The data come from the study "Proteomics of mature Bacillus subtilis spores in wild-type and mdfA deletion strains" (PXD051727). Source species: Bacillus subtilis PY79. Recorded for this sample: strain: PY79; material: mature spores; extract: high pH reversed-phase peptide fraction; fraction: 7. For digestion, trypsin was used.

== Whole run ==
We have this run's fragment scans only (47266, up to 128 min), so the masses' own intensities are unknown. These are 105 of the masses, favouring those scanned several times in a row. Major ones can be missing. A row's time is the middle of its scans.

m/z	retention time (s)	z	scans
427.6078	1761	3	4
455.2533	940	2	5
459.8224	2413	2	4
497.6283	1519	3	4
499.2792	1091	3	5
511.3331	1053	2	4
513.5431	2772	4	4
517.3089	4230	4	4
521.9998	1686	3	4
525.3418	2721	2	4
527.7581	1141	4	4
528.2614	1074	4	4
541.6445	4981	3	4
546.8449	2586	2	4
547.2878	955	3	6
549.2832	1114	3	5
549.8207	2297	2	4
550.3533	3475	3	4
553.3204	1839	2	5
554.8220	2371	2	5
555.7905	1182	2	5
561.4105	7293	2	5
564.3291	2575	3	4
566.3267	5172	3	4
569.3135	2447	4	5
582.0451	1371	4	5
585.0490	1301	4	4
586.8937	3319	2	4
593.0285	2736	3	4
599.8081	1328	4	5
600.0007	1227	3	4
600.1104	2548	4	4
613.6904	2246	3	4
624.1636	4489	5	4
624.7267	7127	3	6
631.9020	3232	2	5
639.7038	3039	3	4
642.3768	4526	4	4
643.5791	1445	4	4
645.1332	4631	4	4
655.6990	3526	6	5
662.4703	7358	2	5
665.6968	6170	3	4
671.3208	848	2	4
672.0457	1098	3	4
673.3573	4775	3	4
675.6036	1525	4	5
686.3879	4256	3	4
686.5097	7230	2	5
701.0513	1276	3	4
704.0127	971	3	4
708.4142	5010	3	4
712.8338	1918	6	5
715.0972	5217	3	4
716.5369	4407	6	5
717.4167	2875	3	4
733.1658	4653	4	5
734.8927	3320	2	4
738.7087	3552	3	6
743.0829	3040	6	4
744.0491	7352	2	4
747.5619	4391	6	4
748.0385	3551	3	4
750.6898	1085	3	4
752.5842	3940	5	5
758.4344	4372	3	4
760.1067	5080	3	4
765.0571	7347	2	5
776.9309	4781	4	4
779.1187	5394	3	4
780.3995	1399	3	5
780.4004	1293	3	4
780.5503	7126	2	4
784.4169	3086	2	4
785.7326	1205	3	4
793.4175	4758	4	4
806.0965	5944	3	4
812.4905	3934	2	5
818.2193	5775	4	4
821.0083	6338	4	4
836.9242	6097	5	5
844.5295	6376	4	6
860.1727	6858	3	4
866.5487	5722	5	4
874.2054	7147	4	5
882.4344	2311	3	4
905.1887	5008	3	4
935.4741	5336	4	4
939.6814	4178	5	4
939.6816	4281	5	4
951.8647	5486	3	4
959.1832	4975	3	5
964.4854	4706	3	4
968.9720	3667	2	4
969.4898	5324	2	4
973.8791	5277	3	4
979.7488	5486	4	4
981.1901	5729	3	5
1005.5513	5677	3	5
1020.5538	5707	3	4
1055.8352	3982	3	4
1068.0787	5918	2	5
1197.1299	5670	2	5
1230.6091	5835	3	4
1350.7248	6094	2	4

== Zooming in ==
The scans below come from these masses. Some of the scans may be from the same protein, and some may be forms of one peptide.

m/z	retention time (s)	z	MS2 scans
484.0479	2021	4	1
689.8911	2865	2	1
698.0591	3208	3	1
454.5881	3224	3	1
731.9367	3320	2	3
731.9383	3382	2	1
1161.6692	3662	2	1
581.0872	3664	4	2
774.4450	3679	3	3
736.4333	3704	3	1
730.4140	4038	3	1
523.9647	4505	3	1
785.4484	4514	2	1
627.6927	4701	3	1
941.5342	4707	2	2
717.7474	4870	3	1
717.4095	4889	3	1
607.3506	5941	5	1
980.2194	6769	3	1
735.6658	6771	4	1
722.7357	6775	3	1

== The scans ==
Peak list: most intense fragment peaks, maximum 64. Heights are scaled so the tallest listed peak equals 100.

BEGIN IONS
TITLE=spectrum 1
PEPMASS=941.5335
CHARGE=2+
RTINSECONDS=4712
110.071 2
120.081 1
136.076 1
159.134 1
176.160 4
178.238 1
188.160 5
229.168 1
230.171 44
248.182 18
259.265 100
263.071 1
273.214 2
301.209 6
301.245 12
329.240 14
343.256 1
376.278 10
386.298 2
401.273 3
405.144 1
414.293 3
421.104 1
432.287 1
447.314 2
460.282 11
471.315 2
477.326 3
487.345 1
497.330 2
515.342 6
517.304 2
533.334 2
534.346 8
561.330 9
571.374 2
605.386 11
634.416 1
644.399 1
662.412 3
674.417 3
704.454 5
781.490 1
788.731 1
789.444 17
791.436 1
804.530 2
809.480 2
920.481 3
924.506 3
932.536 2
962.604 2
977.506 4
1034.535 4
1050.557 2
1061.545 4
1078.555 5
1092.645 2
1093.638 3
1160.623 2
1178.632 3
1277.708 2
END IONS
Candidate peptides:
1. (tmt)-VMTLDMGTVVAGTK(tmt) at M+1 | 0.99
Source protein: Negative regulator of genetic competence ClpC/MecB (clpC, P37571)
Marked peaks: 230.171 (tag ion); 301.245 (a1); 329.240 (b1); 376.278 (y1); 405.144 (int(DMGT)); 432.287 (a2); 460.282 (b2); 477.326 (y2); 533.334 (a3); 534.346 (y3); 561.330 (b3); 605.386 (y4); 674.417 (b4); 704.454 (y5); 789.444 (b5); 920.481 (b6); 977.506 (b7); 1050.557 (a8); 1078.555 (b8); 1092.645 (y9); 1093.638 (y9 isotope)

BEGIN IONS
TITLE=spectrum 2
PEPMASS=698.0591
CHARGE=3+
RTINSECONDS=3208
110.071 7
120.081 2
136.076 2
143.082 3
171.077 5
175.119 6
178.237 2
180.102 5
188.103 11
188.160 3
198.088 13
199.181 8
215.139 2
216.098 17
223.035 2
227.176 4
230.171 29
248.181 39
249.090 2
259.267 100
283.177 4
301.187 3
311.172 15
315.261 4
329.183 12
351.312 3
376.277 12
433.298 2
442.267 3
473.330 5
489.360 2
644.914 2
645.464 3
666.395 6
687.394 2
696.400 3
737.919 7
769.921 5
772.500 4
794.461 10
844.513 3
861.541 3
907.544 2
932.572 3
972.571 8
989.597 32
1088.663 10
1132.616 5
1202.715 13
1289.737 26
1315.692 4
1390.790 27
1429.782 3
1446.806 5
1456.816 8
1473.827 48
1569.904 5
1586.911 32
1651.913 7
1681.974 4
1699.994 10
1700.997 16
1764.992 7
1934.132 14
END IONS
Candidate peptides:
1. NTILIM(ox)TSNVGASELK(tmt)R | 0.99
Source protein: Negative regulator of genetic competence ClpC/MecB (clpC, P37571)
Marked peaks: 175.119 (y1); 188.103 (a2); 198.088 (b2-H2O); 216.098 (b2); 230.171 (tag ion); 301.187 (a3); 311.172 (b3-H2O); 329.183 (b3); 442.267 (b4); 645.464 (y3); 844.513 (y5-NH3); 861.541 (y5); 932.572 (y6); 972.571 (y7-NH3); 989.597 (y7); 1088.663 (y8); 1202.715 (y9); 1289.737 (y10); 1390.790 (y11); 1473.827 (y12-CH4SO); 1586.911 (y13-CH4SO); 1699.994 (y14-CH4SO); 1700.997 (y14-CH4SO isotope)

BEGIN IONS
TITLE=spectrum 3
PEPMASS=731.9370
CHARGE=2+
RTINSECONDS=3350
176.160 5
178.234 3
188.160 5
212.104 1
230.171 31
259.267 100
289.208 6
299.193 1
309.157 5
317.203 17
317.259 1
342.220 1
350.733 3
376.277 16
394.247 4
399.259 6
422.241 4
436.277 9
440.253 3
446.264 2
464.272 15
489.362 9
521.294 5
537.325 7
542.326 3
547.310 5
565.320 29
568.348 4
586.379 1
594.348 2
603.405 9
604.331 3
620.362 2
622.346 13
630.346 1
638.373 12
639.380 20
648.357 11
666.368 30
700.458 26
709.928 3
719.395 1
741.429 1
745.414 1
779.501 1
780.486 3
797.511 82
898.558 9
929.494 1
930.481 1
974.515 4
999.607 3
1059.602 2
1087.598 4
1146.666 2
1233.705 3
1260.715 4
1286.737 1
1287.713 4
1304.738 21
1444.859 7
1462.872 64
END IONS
Candidate peptides:
1. (tmt)-SFTTPPNLK(tmt) | 0.99
Source protein: Negative regulator of genetic competence ClpC/MecB (clpC, P37571)
Marked peaks: 212.104 (int(PN)); 230.171 (tag ion); 289.208 (a1); 309.157 (int(PPN)); 317.203 (b1); 342.220 (y4-NH3^2+); 350.733 (y4^2+); 376.277 (y1); 399.259 (y5^2+); 422.241 (int(PPNL)); 436.277 (a2); 446.264 (b2-H2O); 464.272 (b2); 489.362 (y2); 537.325 (a3); 547.310 (b3-H2O); 565.320 (b3); 586.379 (y3-NH3); 603.405 (y3); 638.373 (a4); 648.357 (b4-H2O); 666.368 (b4); 700.458 (y4); 745.414 (b5-H2O); 780.486 (y5-NH3); 797.511 (y5); 898.558 (y6); 974.515 (b7); 999.607 (y7); 1059.602 (a8); 1087.598 (b8); 1146.666 (y8); 1462.872 (parent)

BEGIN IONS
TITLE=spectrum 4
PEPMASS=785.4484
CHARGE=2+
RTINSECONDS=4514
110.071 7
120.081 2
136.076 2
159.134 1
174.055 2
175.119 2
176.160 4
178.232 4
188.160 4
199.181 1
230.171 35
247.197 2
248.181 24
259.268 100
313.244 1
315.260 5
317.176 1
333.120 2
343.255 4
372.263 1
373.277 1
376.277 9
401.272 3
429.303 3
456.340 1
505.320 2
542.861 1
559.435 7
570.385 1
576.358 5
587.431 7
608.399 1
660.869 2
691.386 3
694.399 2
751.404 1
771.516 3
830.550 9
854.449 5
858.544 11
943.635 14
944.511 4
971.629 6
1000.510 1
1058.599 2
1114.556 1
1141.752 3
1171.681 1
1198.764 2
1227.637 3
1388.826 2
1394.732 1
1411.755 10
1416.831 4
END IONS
Candidate peptides:
1. (tmt)-LLNMENILHSR at M+1 | 0.35
Source protein: Negative regulator of genetic competence ClpC/MecB (clpC, P37571), if the peptide is right
Marked peaks: 110.071 (imm(H)); 175.119 (y1); 230.171 (tag ion); 315.260 (a1); 343.255 (b1); 456.340 (b2); 570.385 (b3); 944.511 (b6)

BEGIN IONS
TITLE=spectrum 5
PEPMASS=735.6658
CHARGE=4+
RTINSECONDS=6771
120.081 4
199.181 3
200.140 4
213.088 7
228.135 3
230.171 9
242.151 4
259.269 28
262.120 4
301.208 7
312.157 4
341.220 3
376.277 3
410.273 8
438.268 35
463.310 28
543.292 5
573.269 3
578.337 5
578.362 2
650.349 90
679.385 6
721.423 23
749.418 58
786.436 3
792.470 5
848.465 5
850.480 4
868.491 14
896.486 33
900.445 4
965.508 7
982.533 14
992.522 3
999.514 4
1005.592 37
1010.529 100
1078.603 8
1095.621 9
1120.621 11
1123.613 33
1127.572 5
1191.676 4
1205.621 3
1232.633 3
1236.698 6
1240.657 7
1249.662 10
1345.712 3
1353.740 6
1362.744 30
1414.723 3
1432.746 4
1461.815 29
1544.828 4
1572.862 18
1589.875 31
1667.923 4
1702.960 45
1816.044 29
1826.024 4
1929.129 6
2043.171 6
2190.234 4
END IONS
Candidate peptides:
1. (tmt)-AHPDVFNILLQVLEDGRLTDSK(tmt) at M+1 | 0.99
Source protein: Negative regulator of genetic competence ClpC/MecB (clpC, P37571)
Marked peaks: 120.081 (imm(F)); 200.140 (int(NI-CO)); 213.088 (int(PD)); 228.135 (int(NI)); 230.171 (tag ion); 242.151 (int(LQ)); 262.120 (int(FN)); 301.208 (b1); 312.157 (int(PDV)); 341.220 (int(NIL)); 376.277 (y1); 410.273 (a2); 438.268 (b2); 463.310 (y2); 573.269 (int(PDVFN)); 578.337 (y3); 650.349 (b4); 679.385 (y4); 721.423 (a5); 749.418 (b5); 786.436 (y12-H2O^2+); 792.470 (y5); 868.491 (a6); 896.486 (b6); 982.533 (a7); 992.522 (b7-H2O); 1005.592 (y7); 1010.529 (b7); 1095.621 (y17^2+); 1120.621 (y8); 1123.613 (b8); 1232.633 (y9-NH3); 1236.698 (b9); 1249.662 (y9); 1345.712 (y10-NH3); 1362.744 (y10); 1461.815 (y11); 1572.862 (y12-NH3); 1589.875 (y12); 1702.960 (y13); 1816.044 (y14); 1929.129 (y15); 2043.171 (y16); 2190.234 (y17)

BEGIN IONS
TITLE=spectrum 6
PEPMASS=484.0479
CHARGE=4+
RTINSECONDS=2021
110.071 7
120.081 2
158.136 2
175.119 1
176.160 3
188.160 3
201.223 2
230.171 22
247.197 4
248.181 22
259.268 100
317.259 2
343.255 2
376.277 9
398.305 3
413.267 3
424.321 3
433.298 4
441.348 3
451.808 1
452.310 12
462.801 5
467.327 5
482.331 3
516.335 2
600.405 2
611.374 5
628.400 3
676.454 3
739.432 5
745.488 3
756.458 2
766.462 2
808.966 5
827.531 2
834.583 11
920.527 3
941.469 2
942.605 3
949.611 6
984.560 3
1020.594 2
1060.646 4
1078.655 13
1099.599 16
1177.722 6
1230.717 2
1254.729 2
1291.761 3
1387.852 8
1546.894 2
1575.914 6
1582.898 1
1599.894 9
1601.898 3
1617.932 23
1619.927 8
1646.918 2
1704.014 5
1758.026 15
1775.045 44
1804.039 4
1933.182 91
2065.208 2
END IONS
Candidate peptides:
1. (tmt)-LREQVEDTK(tmt)K(tmt) | 0.99
Source protein: Negative regulator of genetic competence ClpC/MecB (clpC, P37571)
Marked peaks: 230.171 (tag ion); 343.255 (b1); 376.277 (y1); 482.331 (b2-NH3); 600.405 (a3); 611.374 (b3-NH3); 628.400 (b3); 739.432 (b4-NH3); 756.458 (b4); 834.583 (y3); 949.611 (y4); 1060.646 (y5-H2O); 1078.655 (y5); 1099.599 (b7); 1177.722 (y6); 1933.182 (parent)

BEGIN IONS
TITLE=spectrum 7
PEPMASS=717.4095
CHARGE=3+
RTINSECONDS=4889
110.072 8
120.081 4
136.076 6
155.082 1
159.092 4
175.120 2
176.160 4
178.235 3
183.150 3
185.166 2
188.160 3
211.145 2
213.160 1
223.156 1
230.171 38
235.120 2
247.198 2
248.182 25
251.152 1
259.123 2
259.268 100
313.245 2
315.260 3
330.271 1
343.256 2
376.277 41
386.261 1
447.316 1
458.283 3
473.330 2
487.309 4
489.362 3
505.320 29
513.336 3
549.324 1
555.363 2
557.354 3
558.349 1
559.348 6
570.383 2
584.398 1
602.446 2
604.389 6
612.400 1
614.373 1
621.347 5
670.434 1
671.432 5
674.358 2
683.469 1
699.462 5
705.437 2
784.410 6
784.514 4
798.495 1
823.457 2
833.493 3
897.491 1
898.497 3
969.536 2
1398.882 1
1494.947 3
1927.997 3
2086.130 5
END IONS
Candidate peptides:
1. (tmt)-NTILIMTSN(deam)VGASELK(tmt) | 0.70
Source protein: Negative regulator of genetic competence ClpC/MecB (clpC, P37571), if the peptide is right
Marked peaks: 230.171 (tag ion); 376.277 (y1); 489.362 (y2); 558.349 (b3); 671.432 (b4); 705.437 (y4); 784.514 (b5); 833.493 (y6)

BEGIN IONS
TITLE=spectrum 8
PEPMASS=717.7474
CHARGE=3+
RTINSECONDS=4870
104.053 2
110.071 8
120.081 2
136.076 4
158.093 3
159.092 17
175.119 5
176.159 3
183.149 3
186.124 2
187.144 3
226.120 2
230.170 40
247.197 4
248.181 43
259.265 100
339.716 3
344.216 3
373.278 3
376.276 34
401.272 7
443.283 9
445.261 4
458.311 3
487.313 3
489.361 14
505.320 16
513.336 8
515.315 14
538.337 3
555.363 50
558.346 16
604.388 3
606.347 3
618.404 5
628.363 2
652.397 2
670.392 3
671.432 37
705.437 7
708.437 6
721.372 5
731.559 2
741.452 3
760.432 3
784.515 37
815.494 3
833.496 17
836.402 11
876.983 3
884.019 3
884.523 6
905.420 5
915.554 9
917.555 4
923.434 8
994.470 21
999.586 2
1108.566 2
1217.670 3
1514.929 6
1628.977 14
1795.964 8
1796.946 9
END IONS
Candidate peptides:
1. (tmt)-NTILIMTSNVGASELK(tmt) at M+2 | 0.90
2. (tmt)-NTILIMTSN(deam)VGASELK(tmt) at M+1 | 0.10
Source protein: Negative regulator of genetic competence ClpC/MecB (clpC, P37571)
Marked peaks under the best match: 104.053 (imm(M)); 230.170 (tag ion); 344.216 (b1); 376.276 (y1); 445.261 (b2); 489.361 (y2); 558.346 (b3); 618.404 (y3); 671.432 (b4); 705.437 (y4); 784.515 (b5); 833.496 (y6); 915.554 (b6); 999.586 (b7-NH3); 1217.670 (b9)

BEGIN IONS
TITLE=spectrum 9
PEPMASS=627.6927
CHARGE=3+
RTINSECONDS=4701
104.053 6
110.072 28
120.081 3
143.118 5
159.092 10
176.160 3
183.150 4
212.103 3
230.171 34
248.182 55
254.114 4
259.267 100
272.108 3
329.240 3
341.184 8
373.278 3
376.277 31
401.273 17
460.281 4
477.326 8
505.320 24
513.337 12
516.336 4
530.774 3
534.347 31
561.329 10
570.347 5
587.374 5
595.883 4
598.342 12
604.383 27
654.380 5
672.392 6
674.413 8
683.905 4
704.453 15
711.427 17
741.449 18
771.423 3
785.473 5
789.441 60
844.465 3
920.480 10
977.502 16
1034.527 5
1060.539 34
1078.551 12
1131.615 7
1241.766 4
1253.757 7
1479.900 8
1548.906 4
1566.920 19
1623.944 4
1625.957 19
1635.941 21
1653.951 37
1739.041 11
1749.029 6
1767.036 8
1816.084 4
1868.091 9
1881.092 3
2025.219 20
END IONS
Candidate peptides:
1. (tmt)-VMTLDMGTVVAGTK(tmt) | 0.99
Source protein: Negative regulator of genetic competence ClpC/MecB (clpC, P37571)
Marked peaks: 104.053 (imm(M)); 230.171 (tag ion); 329.240 (b1); 376.277 (y1); 460.281 (b2); 477.326 (y2); 516.336 (y3-H2O); 534.347 (y3); 561.329 (b3); 587.374 (y4-H2O); 674.413 (b4); 704.453 (y5); 771.423 (b5-H2O); 789.441 (b5); 920.480 (b6); 977.502 (b7); 1060.539 (b8-H2O); 1078.551 (b8)

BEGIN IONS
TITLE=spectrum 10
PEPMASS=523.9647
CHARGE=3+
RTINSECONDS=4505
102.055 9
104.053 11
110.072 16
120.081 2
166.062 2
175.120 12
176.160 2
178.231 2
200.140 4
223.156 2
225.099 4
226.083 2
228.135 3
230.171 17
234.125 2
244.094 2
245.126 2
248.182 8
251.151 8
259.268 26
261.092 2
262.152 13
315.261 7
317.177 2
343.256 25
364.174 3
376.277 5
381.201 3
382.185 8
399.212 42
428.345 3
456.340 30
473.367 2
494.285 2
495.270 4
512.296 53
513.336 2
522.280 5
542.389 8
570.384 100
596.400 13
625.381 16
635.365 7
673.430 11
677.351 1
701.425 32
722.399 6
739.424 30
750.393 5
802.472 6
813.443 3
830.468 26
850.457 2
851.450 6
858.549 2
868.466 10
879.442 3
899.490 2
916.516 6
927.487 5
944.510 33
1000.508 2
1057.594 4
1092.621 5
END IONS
Candidate peptides:
1. (tmt)-LLNMENILHSR at M+1 | 0.99
Source protein: Negative regulator of genetic competence ClpC/MecB (clpC, P37571)
Marked peaks: 102.055 (imm(E)); 104.053 (imm(M)); 110.072 (imm(H)); 175.120 (y1); 200.140 (int(LN-CO)); 223.156 (int(LH-CO)); 225.099 (int(HS)); 226.083 (int(EN-H2O)); 228.135 (int(LN)); 230.171 (tag ion); 244.094 (int(EN)); 245.126 (y2-NH3); 251.151 (int(LH)); 261.092 (int(ME)); 262.152 (y2); 315.261 (a1); 343.256 (b1); 381.201 (y3-H2O); 382.185 (y3-NH3); 399.212 (y3); 428.345 (a2); 456.340 (b2); 494.285 (y4-H2O); 495.270 (y4-NH3); 512.296 (y4); 542.389 (a3); 570.384 (b3); 625.381 (y5); 673.430 (a4); 701.425 (b4); 722.399 (y6-NH3); 739.424 (y6); 802.472 (a5); 813.443 (b5-NH3); 830.468 (b5); 850.457 (y7-H2O); 868.466 (y7); 916.516 (a6); 927.487 (b6-NH3); 944.510 (b6); 1057.594 (b7)

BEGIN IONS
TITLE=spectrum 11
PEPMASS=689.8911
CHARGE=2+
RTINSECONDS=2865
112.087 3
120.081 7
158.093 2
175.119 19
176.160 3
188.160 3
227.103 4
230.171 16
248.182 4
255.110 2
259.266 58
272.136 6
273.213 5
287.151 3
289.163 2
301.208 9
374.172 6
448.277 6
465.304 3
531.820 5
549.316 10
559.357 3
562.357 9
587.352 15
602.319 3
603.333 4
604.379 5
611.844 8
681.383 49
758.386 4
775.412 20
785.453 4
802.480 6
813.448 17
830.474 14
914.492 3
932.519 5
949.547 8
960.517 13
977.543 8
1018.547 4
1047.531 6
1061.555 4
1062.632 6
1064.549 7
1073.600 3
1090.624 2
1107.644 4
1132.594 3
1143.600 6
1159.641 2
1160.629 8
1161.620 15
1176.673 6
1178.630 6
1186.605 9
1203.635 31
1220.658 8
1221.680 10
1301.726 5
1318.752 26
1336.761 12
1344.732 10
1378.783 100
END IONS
Candidate peptides:
1. (tmt)-AFRPEFINR | 0.99
Source protein: Negative regulator of genetic competence ClpC/MecB (clpC, P37571)
Marked peaks: 112.087 (imm(R-NH3)); 120.081 (imm(F)); 158.093 (y1-NH3); 175.119 (y1); 230.171 (tag ion); 272.136 (y2-NH3); 273.213 (a1); 289.163 (y2); 301.208 (b1); 374.172 (int(PEF)); 448.277 (b2); 549.316 (y4); 587.352 (b3-NH3); 604.379 (b3); 681.383 (parent-NH3^2+); 758.386 (y6-NH3); 775.412 (y6); 802.480 (a5); 813.448 (b5-NH3); 830.474 (b5); 914.492 (y7-NH3); 949.547 (a6); 960.517 (b6-NH3); 977.543 (b6); 1061.555 (y8-NH3); 1062.632 (a7); 1073.600 (b7-NH3); 1090.624 (b7); 1378.783 (parent)

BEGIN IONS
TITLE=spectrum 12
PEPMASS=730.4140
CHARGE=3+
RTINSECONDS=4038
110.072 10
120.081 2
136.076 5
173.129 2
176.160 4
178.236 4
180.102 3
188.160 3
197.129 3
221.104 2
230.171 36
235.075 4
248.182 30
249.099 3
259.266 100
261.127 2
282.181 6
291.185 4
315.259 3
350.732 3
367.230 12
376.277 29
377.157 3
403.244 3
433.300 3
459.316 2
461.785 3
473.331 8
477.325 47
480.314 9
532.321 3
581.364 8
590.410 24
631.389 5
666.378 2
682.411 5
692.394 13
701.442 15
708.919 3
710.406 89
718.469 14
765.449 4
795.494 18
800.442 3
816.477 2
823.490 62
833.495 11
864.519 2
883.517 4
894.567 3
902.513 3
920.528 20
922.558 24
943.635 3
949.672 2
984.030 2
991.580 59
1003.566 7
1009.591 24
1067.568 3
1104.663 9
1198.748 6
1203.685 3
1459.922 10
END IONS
Candidate peptides:
1. (tmt)-HLTEIVSLM(ox)SDQLTK(tmt) | 0.99
Source protein: Negative regulator of genetic competence ClpC/MecB (clpC, P37571)
Marked peaks: 110.072 (imm(H)); 230.171 (tag ion); 235.075 (int(M(ox)S)); 261.127 (int(LM(ox))); 282.181 (b3-H2O^2+); 291.185 (b3^2+); 350.732 (y4-H2O^2+); 367.230 (b1); 376.277 (y1); 403.244 (b5-H2O^2+); 459.316 (y2-H2O); 461.785 (b6^2+); 477.325 (y2); 480.314 (b2); 581.364 (b3); 590.410 (y3); 682.411 (a4); 692.394 (b4-H2O); 701.442 (y4-NH3); 710.406 (b4); 718.469 (y4); 795.494 (a5); 823.490 (b5); 833.495 (y5); 894.567 (a6); 902.513 (y6-H2O); 920.528 (y6); 922.558 (b6); 991.580 (b7-H2O); 1003.566 (y7-CH4SO); 1009.591 (b7); 1067.568 (y7); 1104.663 (b8-H2O); 1203.685 (y9-CH4SO)

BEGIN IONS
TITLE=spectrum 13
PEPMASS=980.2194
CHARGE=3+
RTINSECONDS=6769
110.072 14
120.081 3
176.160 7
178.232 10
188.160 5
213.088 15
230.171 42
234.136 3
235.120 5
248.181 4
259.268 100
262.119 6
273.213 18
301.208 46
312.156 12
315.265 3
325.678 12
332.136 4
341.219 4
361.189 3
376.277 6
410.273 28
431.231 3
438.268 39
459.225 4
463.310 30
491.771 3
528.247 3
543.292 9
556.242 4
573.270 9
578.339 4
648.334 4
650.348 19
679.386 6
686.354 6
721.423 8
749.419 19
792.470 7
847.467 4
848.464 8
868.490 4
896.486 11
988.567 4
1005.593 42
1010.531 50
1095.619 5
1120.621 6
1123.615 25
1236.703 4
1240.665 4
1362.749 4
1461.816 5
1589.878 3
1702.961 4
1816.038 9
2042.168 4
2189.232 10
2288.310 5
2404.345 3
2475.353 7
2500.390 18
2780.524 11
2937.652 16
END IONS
Candidate peptides:
1. (tmt)-AHPDVFNILLQVLEDGRLTDSK(tmt) | 0.99
Source protein: Negative regulator of genetic competence ClpC/MecB (clpC, P37571)
Marked peaks: 110.072 (imm(H)); 120.081 (imm(F)); 213.088 (int(PD)); 230.171 (tag ion); 235.120 (int(HP)); 262.119 (int(FN)); 273.213 (a1); 301.208 (b1); 312.156 (int(PDV)); 325.678 (b4^2+); 341.219 (int(NIL)); 361.189 (int(VFN)); 376.277 (y1); 410.273 (a2); 438.268 (b2); 459.225 (int(PDVF)); 463.310 (y2); 573.270 (int(PDVFN)); 578.339 (y3); 650.348 (b4); 679.386 (y4); 686.354 (int(PDVFNI)); 721.423 (a5); 749.419 (b5); 792.470 (y5); 868.490 (a6); 896.486 (b6); 988.567 (y7-NH3); 1005.593 (y7); 1010.531 (b7); 1095.619 (y17^2+); 1120.621 (y8); 1123.615 (b8); 1236.703 (b9); 1362.749 (y10); 1461.816 (y11); 1589.878 (y12); 1702.961 (y13); 1816.038 (y14); 2404.345 (y19)

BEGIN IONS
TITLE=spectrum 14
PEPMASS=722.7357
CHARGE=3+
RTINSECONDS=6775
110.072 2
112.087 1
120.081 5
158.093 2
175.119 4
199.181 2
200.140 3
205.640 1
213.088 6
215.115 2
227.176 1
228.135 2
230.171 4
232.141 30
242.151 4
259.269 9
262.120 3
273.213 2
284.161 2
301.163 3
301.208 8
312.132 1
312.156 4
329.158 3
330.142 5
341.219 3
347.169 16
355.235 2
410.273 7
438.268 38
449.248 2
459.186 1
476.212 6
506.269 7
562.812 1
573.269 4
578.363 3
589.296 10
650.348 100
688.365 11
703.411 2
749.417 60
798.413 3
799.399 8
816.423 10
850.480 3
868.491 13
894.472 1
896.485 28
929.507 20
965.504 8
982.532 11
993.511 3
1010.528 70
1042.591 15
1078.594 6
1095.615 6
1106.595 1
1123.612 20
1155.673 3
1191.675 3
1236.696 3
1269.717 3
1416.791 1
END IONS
Candidate peptides:
1. (tmt)-AHPDVFNILLQVLEDGR at M+1 | 0.99
Source protein: Negative regulator of genetic competence ClpC/MecB (clpC, P37571)
Marked peaks: 110.072 (imm(H)); 112.087 (imm(R-NH3)); 120.081 (imm(F)); 158.093 (y1-NH3); 175.119 (y1); 199.181 (int(IL-CO)); 200.140 (int(NI-CO)); 213.088 (int(PD)); 215.115 (y2-NH3); 227.176 (int(IL)); 228.135 (int(NI)); 230.171 (tag ion); 232.141 (y2); 242.151 (int(LQ)); 262.120 (int(FN)); 273.213 (a1); 301.208 (b1); 312.156 (int(PDV)); 329.158 (y3-H2O); 330.142 (y3-NH3); 341.219 (int(NIL)); 347.169 (y3); 355.235 (int(LLQ)); 410.273 (a2); 438.268 (b2); 459.186 (y4-NH3); 476.212 (y4); 573.269 (int(PDVFN)); 589.296 (y5); 650.348 (b4); 688.365 (y6); 749.417 (b5); 798.413 (y7-H2O); 799.399 (y7-NH3); 816.423 (y7); 868.491 (a6); 896.485 (b6); 929.507 (y8); 982.532 (a7); 993.511 (b7-NH3); 1010.528 (b7); 1042.591 (y9); 1095.615 (a8); 1106.595 (b8-NH3); 1123.612 (b8); 1155.673 (y10); 1236.696 (b9); 1269.717 (y11); 1416.791 (y12)

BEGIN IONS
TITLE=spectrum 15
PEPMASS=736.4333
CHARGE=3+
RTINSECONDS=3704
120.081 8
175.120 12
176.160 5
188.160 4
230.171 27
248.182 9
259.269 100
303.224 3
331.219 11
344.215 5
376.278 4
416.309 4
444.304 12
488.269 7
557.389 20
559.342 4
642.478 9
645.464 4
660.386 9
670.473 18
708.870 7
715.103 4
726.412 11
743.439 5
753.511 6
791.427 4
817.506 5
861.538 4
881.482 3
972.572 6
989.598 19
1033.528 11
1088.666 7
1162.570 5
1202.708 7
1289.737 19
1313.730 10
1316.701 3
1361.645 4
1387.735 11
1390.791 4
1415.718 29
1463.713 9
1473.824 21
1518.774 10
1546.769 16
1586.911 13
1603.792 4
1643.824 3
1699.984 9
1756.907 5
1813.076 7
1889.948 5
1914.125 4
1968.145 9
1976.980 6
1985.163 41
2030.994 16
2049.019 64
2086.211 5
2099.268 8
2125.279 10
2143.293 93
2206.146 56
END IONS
Relative to scan 2, this peptide measures about 115.12 Da heavier. Shared peaks include that scan's y1, y3, y5, y7, y8, y9, y10 and y11. Moved by the same mass: that scan's b2 to 331.219 (b1 here), b3 to 444.304 (b2 here), b4 to 557.389 (b3 here).
Candidate peptides:
1. (tmt)-TILIM(ox)TSNVGASELK(tmt)R | 0.99
Source protein: Negative regulator of genetic competence ClpC/MecB (clpC, P37571)
Marked peaks: 175.120 (y1); 230.171 (tag ion); 303.224 (a1); 331.219 (b1); 416.309 (a2); 444.304 (b2); 557.389 (b3); 642.478 (a4); 645.464 (y3); 670.473 (b4); 715.103 (parent-CH4SO^3+); 753.511 (b5-CH4SO); 817.506 (b5); 861.538 (y5); 972.572 (y7-NH3); 989.598 (y7); 1088.666 (y8); 1202.708 (y9); 1289.737 (y10); 1390.791 (y11); 1473.824 (y12-CH4SO); 1586.911 (y13-CH4SO); 1813.076 (y15-CH4SO)

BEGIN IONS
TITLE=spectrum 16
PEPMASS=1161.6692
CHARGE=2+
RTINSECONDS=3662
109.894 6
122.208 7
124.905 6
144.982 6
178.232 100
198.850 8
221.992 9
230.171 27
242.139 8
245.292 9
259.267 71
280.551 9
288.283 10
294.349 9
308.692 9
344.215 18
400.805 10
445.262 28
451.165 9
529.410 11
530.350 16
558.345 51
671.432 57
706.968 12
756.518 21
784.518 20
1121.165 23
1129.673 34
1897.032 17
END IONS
Candidate peptides:
1. (tmt)-NTILIM(ox)TSNVGASELK(tmt)R at M+1 | 0.90
Source protein: Negative regulator of genetic competence ClpC/MecB (clpC, P37571)
Marked peaks: 230.171 (tag ion); 344.215 (b1); 445.262 (b2); 530.350 (a3); 558.345 (b3); 671.432 (b4); 756.518 (a5); 784.518 (b5)

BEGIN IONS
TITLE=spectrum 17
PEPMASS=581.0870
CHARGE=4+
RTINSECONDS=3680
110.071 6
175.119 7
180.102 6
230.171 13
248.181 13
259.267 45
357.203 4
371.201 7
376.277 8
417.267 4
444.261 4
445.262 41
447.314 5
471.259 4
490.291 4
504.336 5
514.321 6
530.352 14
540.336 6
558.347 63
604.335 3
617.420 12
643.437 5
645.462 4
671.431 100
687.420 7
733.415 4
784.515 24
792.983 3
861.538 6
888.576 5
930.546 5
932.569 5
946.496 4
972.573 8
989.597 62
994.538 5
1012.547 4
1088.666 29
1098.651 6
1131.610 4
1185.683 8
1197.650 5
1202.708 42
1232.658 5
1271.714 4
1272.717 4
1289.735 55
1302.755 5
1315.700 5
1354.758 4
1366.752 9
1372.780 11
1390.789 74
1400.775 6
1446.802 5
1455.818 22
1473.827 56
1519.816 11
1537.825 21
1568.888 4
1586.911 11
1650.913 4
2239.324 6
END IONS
Compared with scan 2, this peptide measures about 229.16 Da heavier. The peaks in common include scan 2's y3, y5, y6, y7, y8, y9, y10 and y11. Shifted by that mass: scan 2's b2 to 445.262, b3 to 558.347, b4 to 671.431.
Candidate peptides:
1. (tmt)-NTILIM(ox)TSNVGASELK(tmt)R | 0.99
Source protein: Negative regulator of genetic competence ClpC/MecB (clpC, P37571)
Marked peaks: 175.119 (y1); 230.171 (tag ion); 417.267 (a2); 445.262 (b2); 530.352 (a3); 540.336 (b3-H2O); 558.347 (b3); 643.437 (a4); 645.462 (y3); 671.431 (b4); 784.515 (b5); 861.538 (y5); 932.569 (y6); 972.573 (y7-NH3); 989.597 (y7); 1088.666 (y8); 1185.683 (y9-NH3); 1202.708 (y9); 1272.717 (y10-NH3); 1289.735 (y10); 1372.780 (y11-H2O); 1390.789 (y11); 1473.827 (y12-CH4SO); 1519.816 (y12-H2O); 1537.825 (y12); 1586.911 (y13-CH4SO); 1650.913 (y13)

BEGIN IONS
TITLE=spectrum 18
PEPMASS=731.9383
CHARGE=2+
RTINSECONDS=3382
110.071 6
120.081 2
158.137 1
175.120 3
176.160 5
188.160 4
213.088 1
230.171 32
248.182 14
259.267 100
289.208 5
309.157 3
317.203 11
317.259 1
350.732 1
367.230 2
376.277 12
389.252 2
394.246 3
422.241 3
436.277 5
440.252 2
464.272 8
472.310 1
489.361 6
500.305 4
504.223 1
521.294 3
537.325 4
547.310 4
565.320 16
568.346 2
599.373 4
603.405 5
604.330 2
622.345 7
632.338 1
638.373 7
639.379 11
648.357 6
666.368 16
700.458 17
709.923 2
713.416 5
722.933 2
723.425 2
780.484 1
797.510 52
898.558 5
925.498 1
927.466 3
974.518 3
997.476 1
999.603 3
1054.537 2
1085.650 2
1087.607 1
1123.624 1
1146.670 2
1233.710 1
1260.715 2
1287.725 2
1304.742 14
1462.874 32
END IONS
Same precursor as scan 3. Recurring here: scan 3's y2, y3, y4, y4^2+, y5, y6, y7 and y8.
Candidate peptides:
1. (tmt)-SFTTPPNLK(tmt) | 0.99
Source protein: Negative regulator of genetic competence ClpC/MecB (clpC, P37571)
Marked peaks: 120.081 (imm(F)); 230.171 (tag ion); 289.208 (a1); 309.157 (int(PPN)); 317.203 (b1); 350.732 (y4^2+); 376.277 (y1); 422.241 (int(PPNL)); 436.277 (a2); 464.272 (b2); 489.361 (y2); 500.305 (y7^2+); 537.325 (a3); 547.310 (b3-H2O); 565.320 (b3); 603.405 (y3); 638.373 (a4); 648.357 (b4-H2O); 666.368 (b4); 700.458 (y4); 722.933 (parent-H2O^2+); 723.425 (parent-NH3^2+); 780.484 (y5-NH3); 797.510 (y5); 898.558 (y6); 974.518 (b7); 999.603 (y7); 1087.607 (b8); 1146.670 (y8); 1462.874 (parent)

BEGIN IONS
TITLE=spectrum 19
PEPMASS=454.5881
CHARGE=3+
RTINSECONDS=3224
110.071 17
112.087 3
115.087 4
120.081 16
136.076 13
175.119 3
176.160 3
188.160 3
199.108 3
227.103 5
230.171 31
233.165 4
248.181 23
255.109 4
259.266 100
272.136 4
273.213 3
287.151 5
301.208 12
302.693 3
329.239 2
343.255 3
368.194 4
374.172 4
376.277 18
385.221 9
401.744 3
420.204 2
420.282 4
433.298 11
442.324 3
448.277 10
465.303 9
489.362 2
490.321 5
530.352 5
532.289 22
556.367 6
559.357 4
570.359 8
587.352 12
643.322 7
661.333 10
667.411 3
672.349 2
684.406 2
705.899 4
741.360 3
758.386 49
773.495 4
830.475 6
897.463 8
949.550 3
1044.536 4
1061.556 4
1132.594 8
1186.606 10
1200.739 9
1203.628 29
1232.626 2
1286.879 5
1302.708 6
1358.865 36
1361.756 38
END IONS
Against scan 11, this peptide measures about 17.03 Da lighter. Recurring here: scan 11's b1, b2, b5 and y1. Moved by the same mass: scan 11's y2 to 272.136, y4 to 532.289, y6 to 758.386.
Candidate peptides:
1. (tmt)-AFRPEFIN(-nh3)R | 0.75
Source protein: Negative regulator of genetic competence ClpC/MecB (clpC, P37571), if the peptide is right
Marked peaks: 112.087 (imm(R-NH3)); 120.081 (imm(F)); 175.119 (y1); 230.171 (tag ion); 255.109 (y2-NH3); 272.136 (y2); 273.213 (a1); 301.208 (b1); 302.693 (b3^2+); 368.194 (y3-NH3); 374.172 (int(PEF)); 385.221 (y3); 420.282 (a2); 448.277 (b2); 532.289 (y4); 587.352 (b3-NH3); 643.322 (y5-H2O); 661.333 (y5); 684.406 (b4-NH3); 741.360 (y6-NH3); 758.386 (y6); 830.475 (b5); 897.463 (y7-NH3); 1044.536 (y8-NH3); 1061.556 (y8); 1361.756 (parent)

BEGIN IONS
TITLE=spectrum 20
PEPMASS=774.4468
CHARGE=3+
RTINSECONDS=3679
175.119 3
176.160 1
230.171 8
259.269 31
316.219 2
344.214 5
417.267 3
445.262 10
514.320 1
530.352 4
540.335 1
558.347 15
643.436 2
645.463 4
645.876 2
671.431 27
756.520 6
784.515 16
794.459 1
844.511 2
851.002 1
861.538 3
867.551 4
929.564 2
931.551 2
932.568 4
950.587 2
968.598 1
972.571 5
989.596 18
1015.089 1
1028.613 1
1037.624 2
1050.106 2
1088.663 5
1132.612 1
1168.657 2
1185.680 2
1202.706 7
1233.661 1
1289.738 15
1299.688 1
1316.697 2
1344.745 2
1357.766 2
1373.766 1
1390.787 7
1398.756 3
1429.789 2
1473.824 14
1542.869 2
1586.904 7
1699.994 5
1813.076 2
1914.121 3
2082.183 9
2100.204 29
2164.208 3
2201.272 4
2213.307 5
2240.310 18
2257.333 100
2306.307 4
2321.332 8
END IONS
The same neutral mass as scan 17, in a different charge state and at about the same time. Shared peaks include that scan's y3, y5, y6, y7, y8, y9, y10 and y11.
Candidate peptides:
1. (tmt)-NTILIM(ox)TSNVGASELK(tmt)R | 0.99
Source protein: Negative regulator of genetic competence ClpC/MecB (clpC, P37571)
Marked peaks: 175.119 (y1); 230.171 (tag ion); 316.219 (a1); 344.214 (b1); 417.267 (a2); 445.262 (b2); 530.352 (a3); 540.335 (b3-H2O); 558.347 (b3); 643.436 (a4); 645.463 (y3); 671.431 (b4); 756.520 (a5); 784.515 (b5); 844.511 (y5-NH3); 861.538 (y5); 867.551 (b6-CH4SO); 931.551 (b6); 932.568 (y6); 968.598 (b7-CH4SO); 972.571 (y7-NH3); 989.596 (y7); 1088.663 (y8); 1185.680 (y9-NH3); 1202.706 (y9); 1289.738 (y10); 1373.766 (y11-NH3); 1390.787 (y11); 1473.824 (y12-CH4SO); 1586.904 (y13-CH4SO); 1699.994 (y14-CH4SO); 1813.076 (y15-CH4SO); 1914.121 (y16-CH4SO); 2321.332 (parent)

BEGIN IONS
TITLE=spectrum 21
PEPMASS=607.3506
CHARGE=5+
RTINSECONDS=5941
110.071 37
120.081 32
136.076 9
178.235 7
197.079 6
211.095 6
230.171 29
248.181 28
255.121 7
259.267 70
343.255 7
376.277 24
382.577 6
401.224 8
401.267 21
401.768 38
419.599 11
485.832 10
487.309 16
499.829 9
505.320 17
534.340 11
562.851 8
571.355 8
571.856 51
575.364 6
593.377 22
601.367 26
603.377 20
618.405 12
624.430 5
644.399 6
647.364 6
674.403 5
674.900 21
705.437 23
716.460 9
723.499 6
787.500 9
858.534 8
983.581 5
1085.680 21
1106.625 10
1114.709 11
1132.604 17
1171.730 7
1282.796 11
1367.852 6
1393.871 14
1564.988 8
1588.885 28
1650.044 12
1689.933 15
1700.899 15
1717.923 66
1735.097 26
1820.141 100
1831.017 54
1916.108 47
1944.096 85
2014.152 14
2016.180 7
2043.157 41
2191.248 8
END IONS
Candidate peptides:
1. (tmt)-AFRPEFINRIDEIIVFHSLEK(tmt) at M+1 | 0.90
Source protein: Negative regulator of genetic competence ClpC/MecB (clpC, P37571)
Marked peaks: 110.071 (imm(H)); 120.081 (imm(F)); 230.171 (tag ion); 376.277 (y1); 487.309 (y2-H2O); 505.320 (y2); 601.367 (y8^2+); 618.405 (y3); 705.437 (y4); 1588.885 (b11); 1689.933 (a12); 1700.899 (b12-NH3); 1717.923 (b12); 1831.017 (b13); 1916.108 (a14); 1944.096 (b14); 2043.157 (b15)

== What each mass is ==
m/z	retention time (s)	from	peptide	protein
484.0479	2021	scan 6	(tmt)-LREQVEDTK(tmt)K(tmt)	clpC
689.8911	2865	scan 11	(tmt)-AFRPEFINR	clpC
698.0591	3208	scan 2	NTILIM(ox)TSNVGASELK(tmt)R	clpC
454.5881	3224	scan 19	(tmt)-AFRPEFIN(-nh3)R (uncertain)	clpC, if the peptide is right
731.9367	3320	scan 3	(tmt)-SFTTPPNLK(tmt)	clpC
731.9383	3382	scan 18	(tmt)-SFTTPPNLK(tmt)	clpC
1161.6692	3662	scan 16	(tmt)-NTILIM(ox)TSNVGASELK(tmt)R at M+1	clpC
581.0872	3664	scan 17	(tmt)-NTILIM(ox)TSNVGASELK(tmt)R	clpC
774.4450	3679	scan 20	(tmt)-NTILIM(ox)TSNVGASELK(tmt)R	clpC
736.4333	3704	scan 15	(tmt)-TILIM(ox)TSNVGASELK(tmt)R	clpC
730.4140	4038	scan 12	(tmt)-HLTEIVSLM(ox)SDQLTK(tmt)	clpC
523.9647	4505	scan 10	(tmt)-LLNMENILHSR at M+1	clpC
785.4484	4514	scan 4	(tmt)-LLNMENILHSR at M+1 (only a guess)	clpC, if the peptide is right
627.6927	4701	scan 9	(tmt)-VMTLDMGTVVAGTK(tmt)	clpC
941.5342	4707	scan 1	(tmt)-VMTLDMGTVVAGTK(tmt) at M+1	clpC
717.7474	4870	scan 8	(tmt)-NTILIMTSNVGASELK(tmt) at M+2	clpC
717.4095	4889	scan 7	(tmt)-NTILIMTSN(deam)VGASELK(tmt) (uncertain)	clpC, if the peptide is right
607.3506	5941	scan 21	(tmt)-AFRPEFINRIDEIIVFHSLEK(tmt) at M+1	clpC
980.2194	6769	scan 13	(tmt)-AHPDVFNILLQVLEDGRLTDSK(tmt)	clpC
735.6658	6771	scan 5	(tmt)-AHPDVFNILLQVLEDGRLTDSK(tmt) at M+1	clpC
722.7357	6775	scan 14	(tmt)-AHPDVFNILLQVLEDGR at M+1	clpC

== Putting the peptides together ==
- Scans 1, 2, 3, 5, 6, 8, 9, 10, 11, 12, 13, 14, 15, 16, 17, 18, 20 and 21: 12 peptides of Negative regulator of genetic competence ClpC/MecB (clpC, P37571). These scans cover residues 239-252, 406-414, 449-458, 499-509, 622-643, 651-667, 696-716 and 718-732 of its 810 residues. Scans 4, 7 and 19 may belong here too.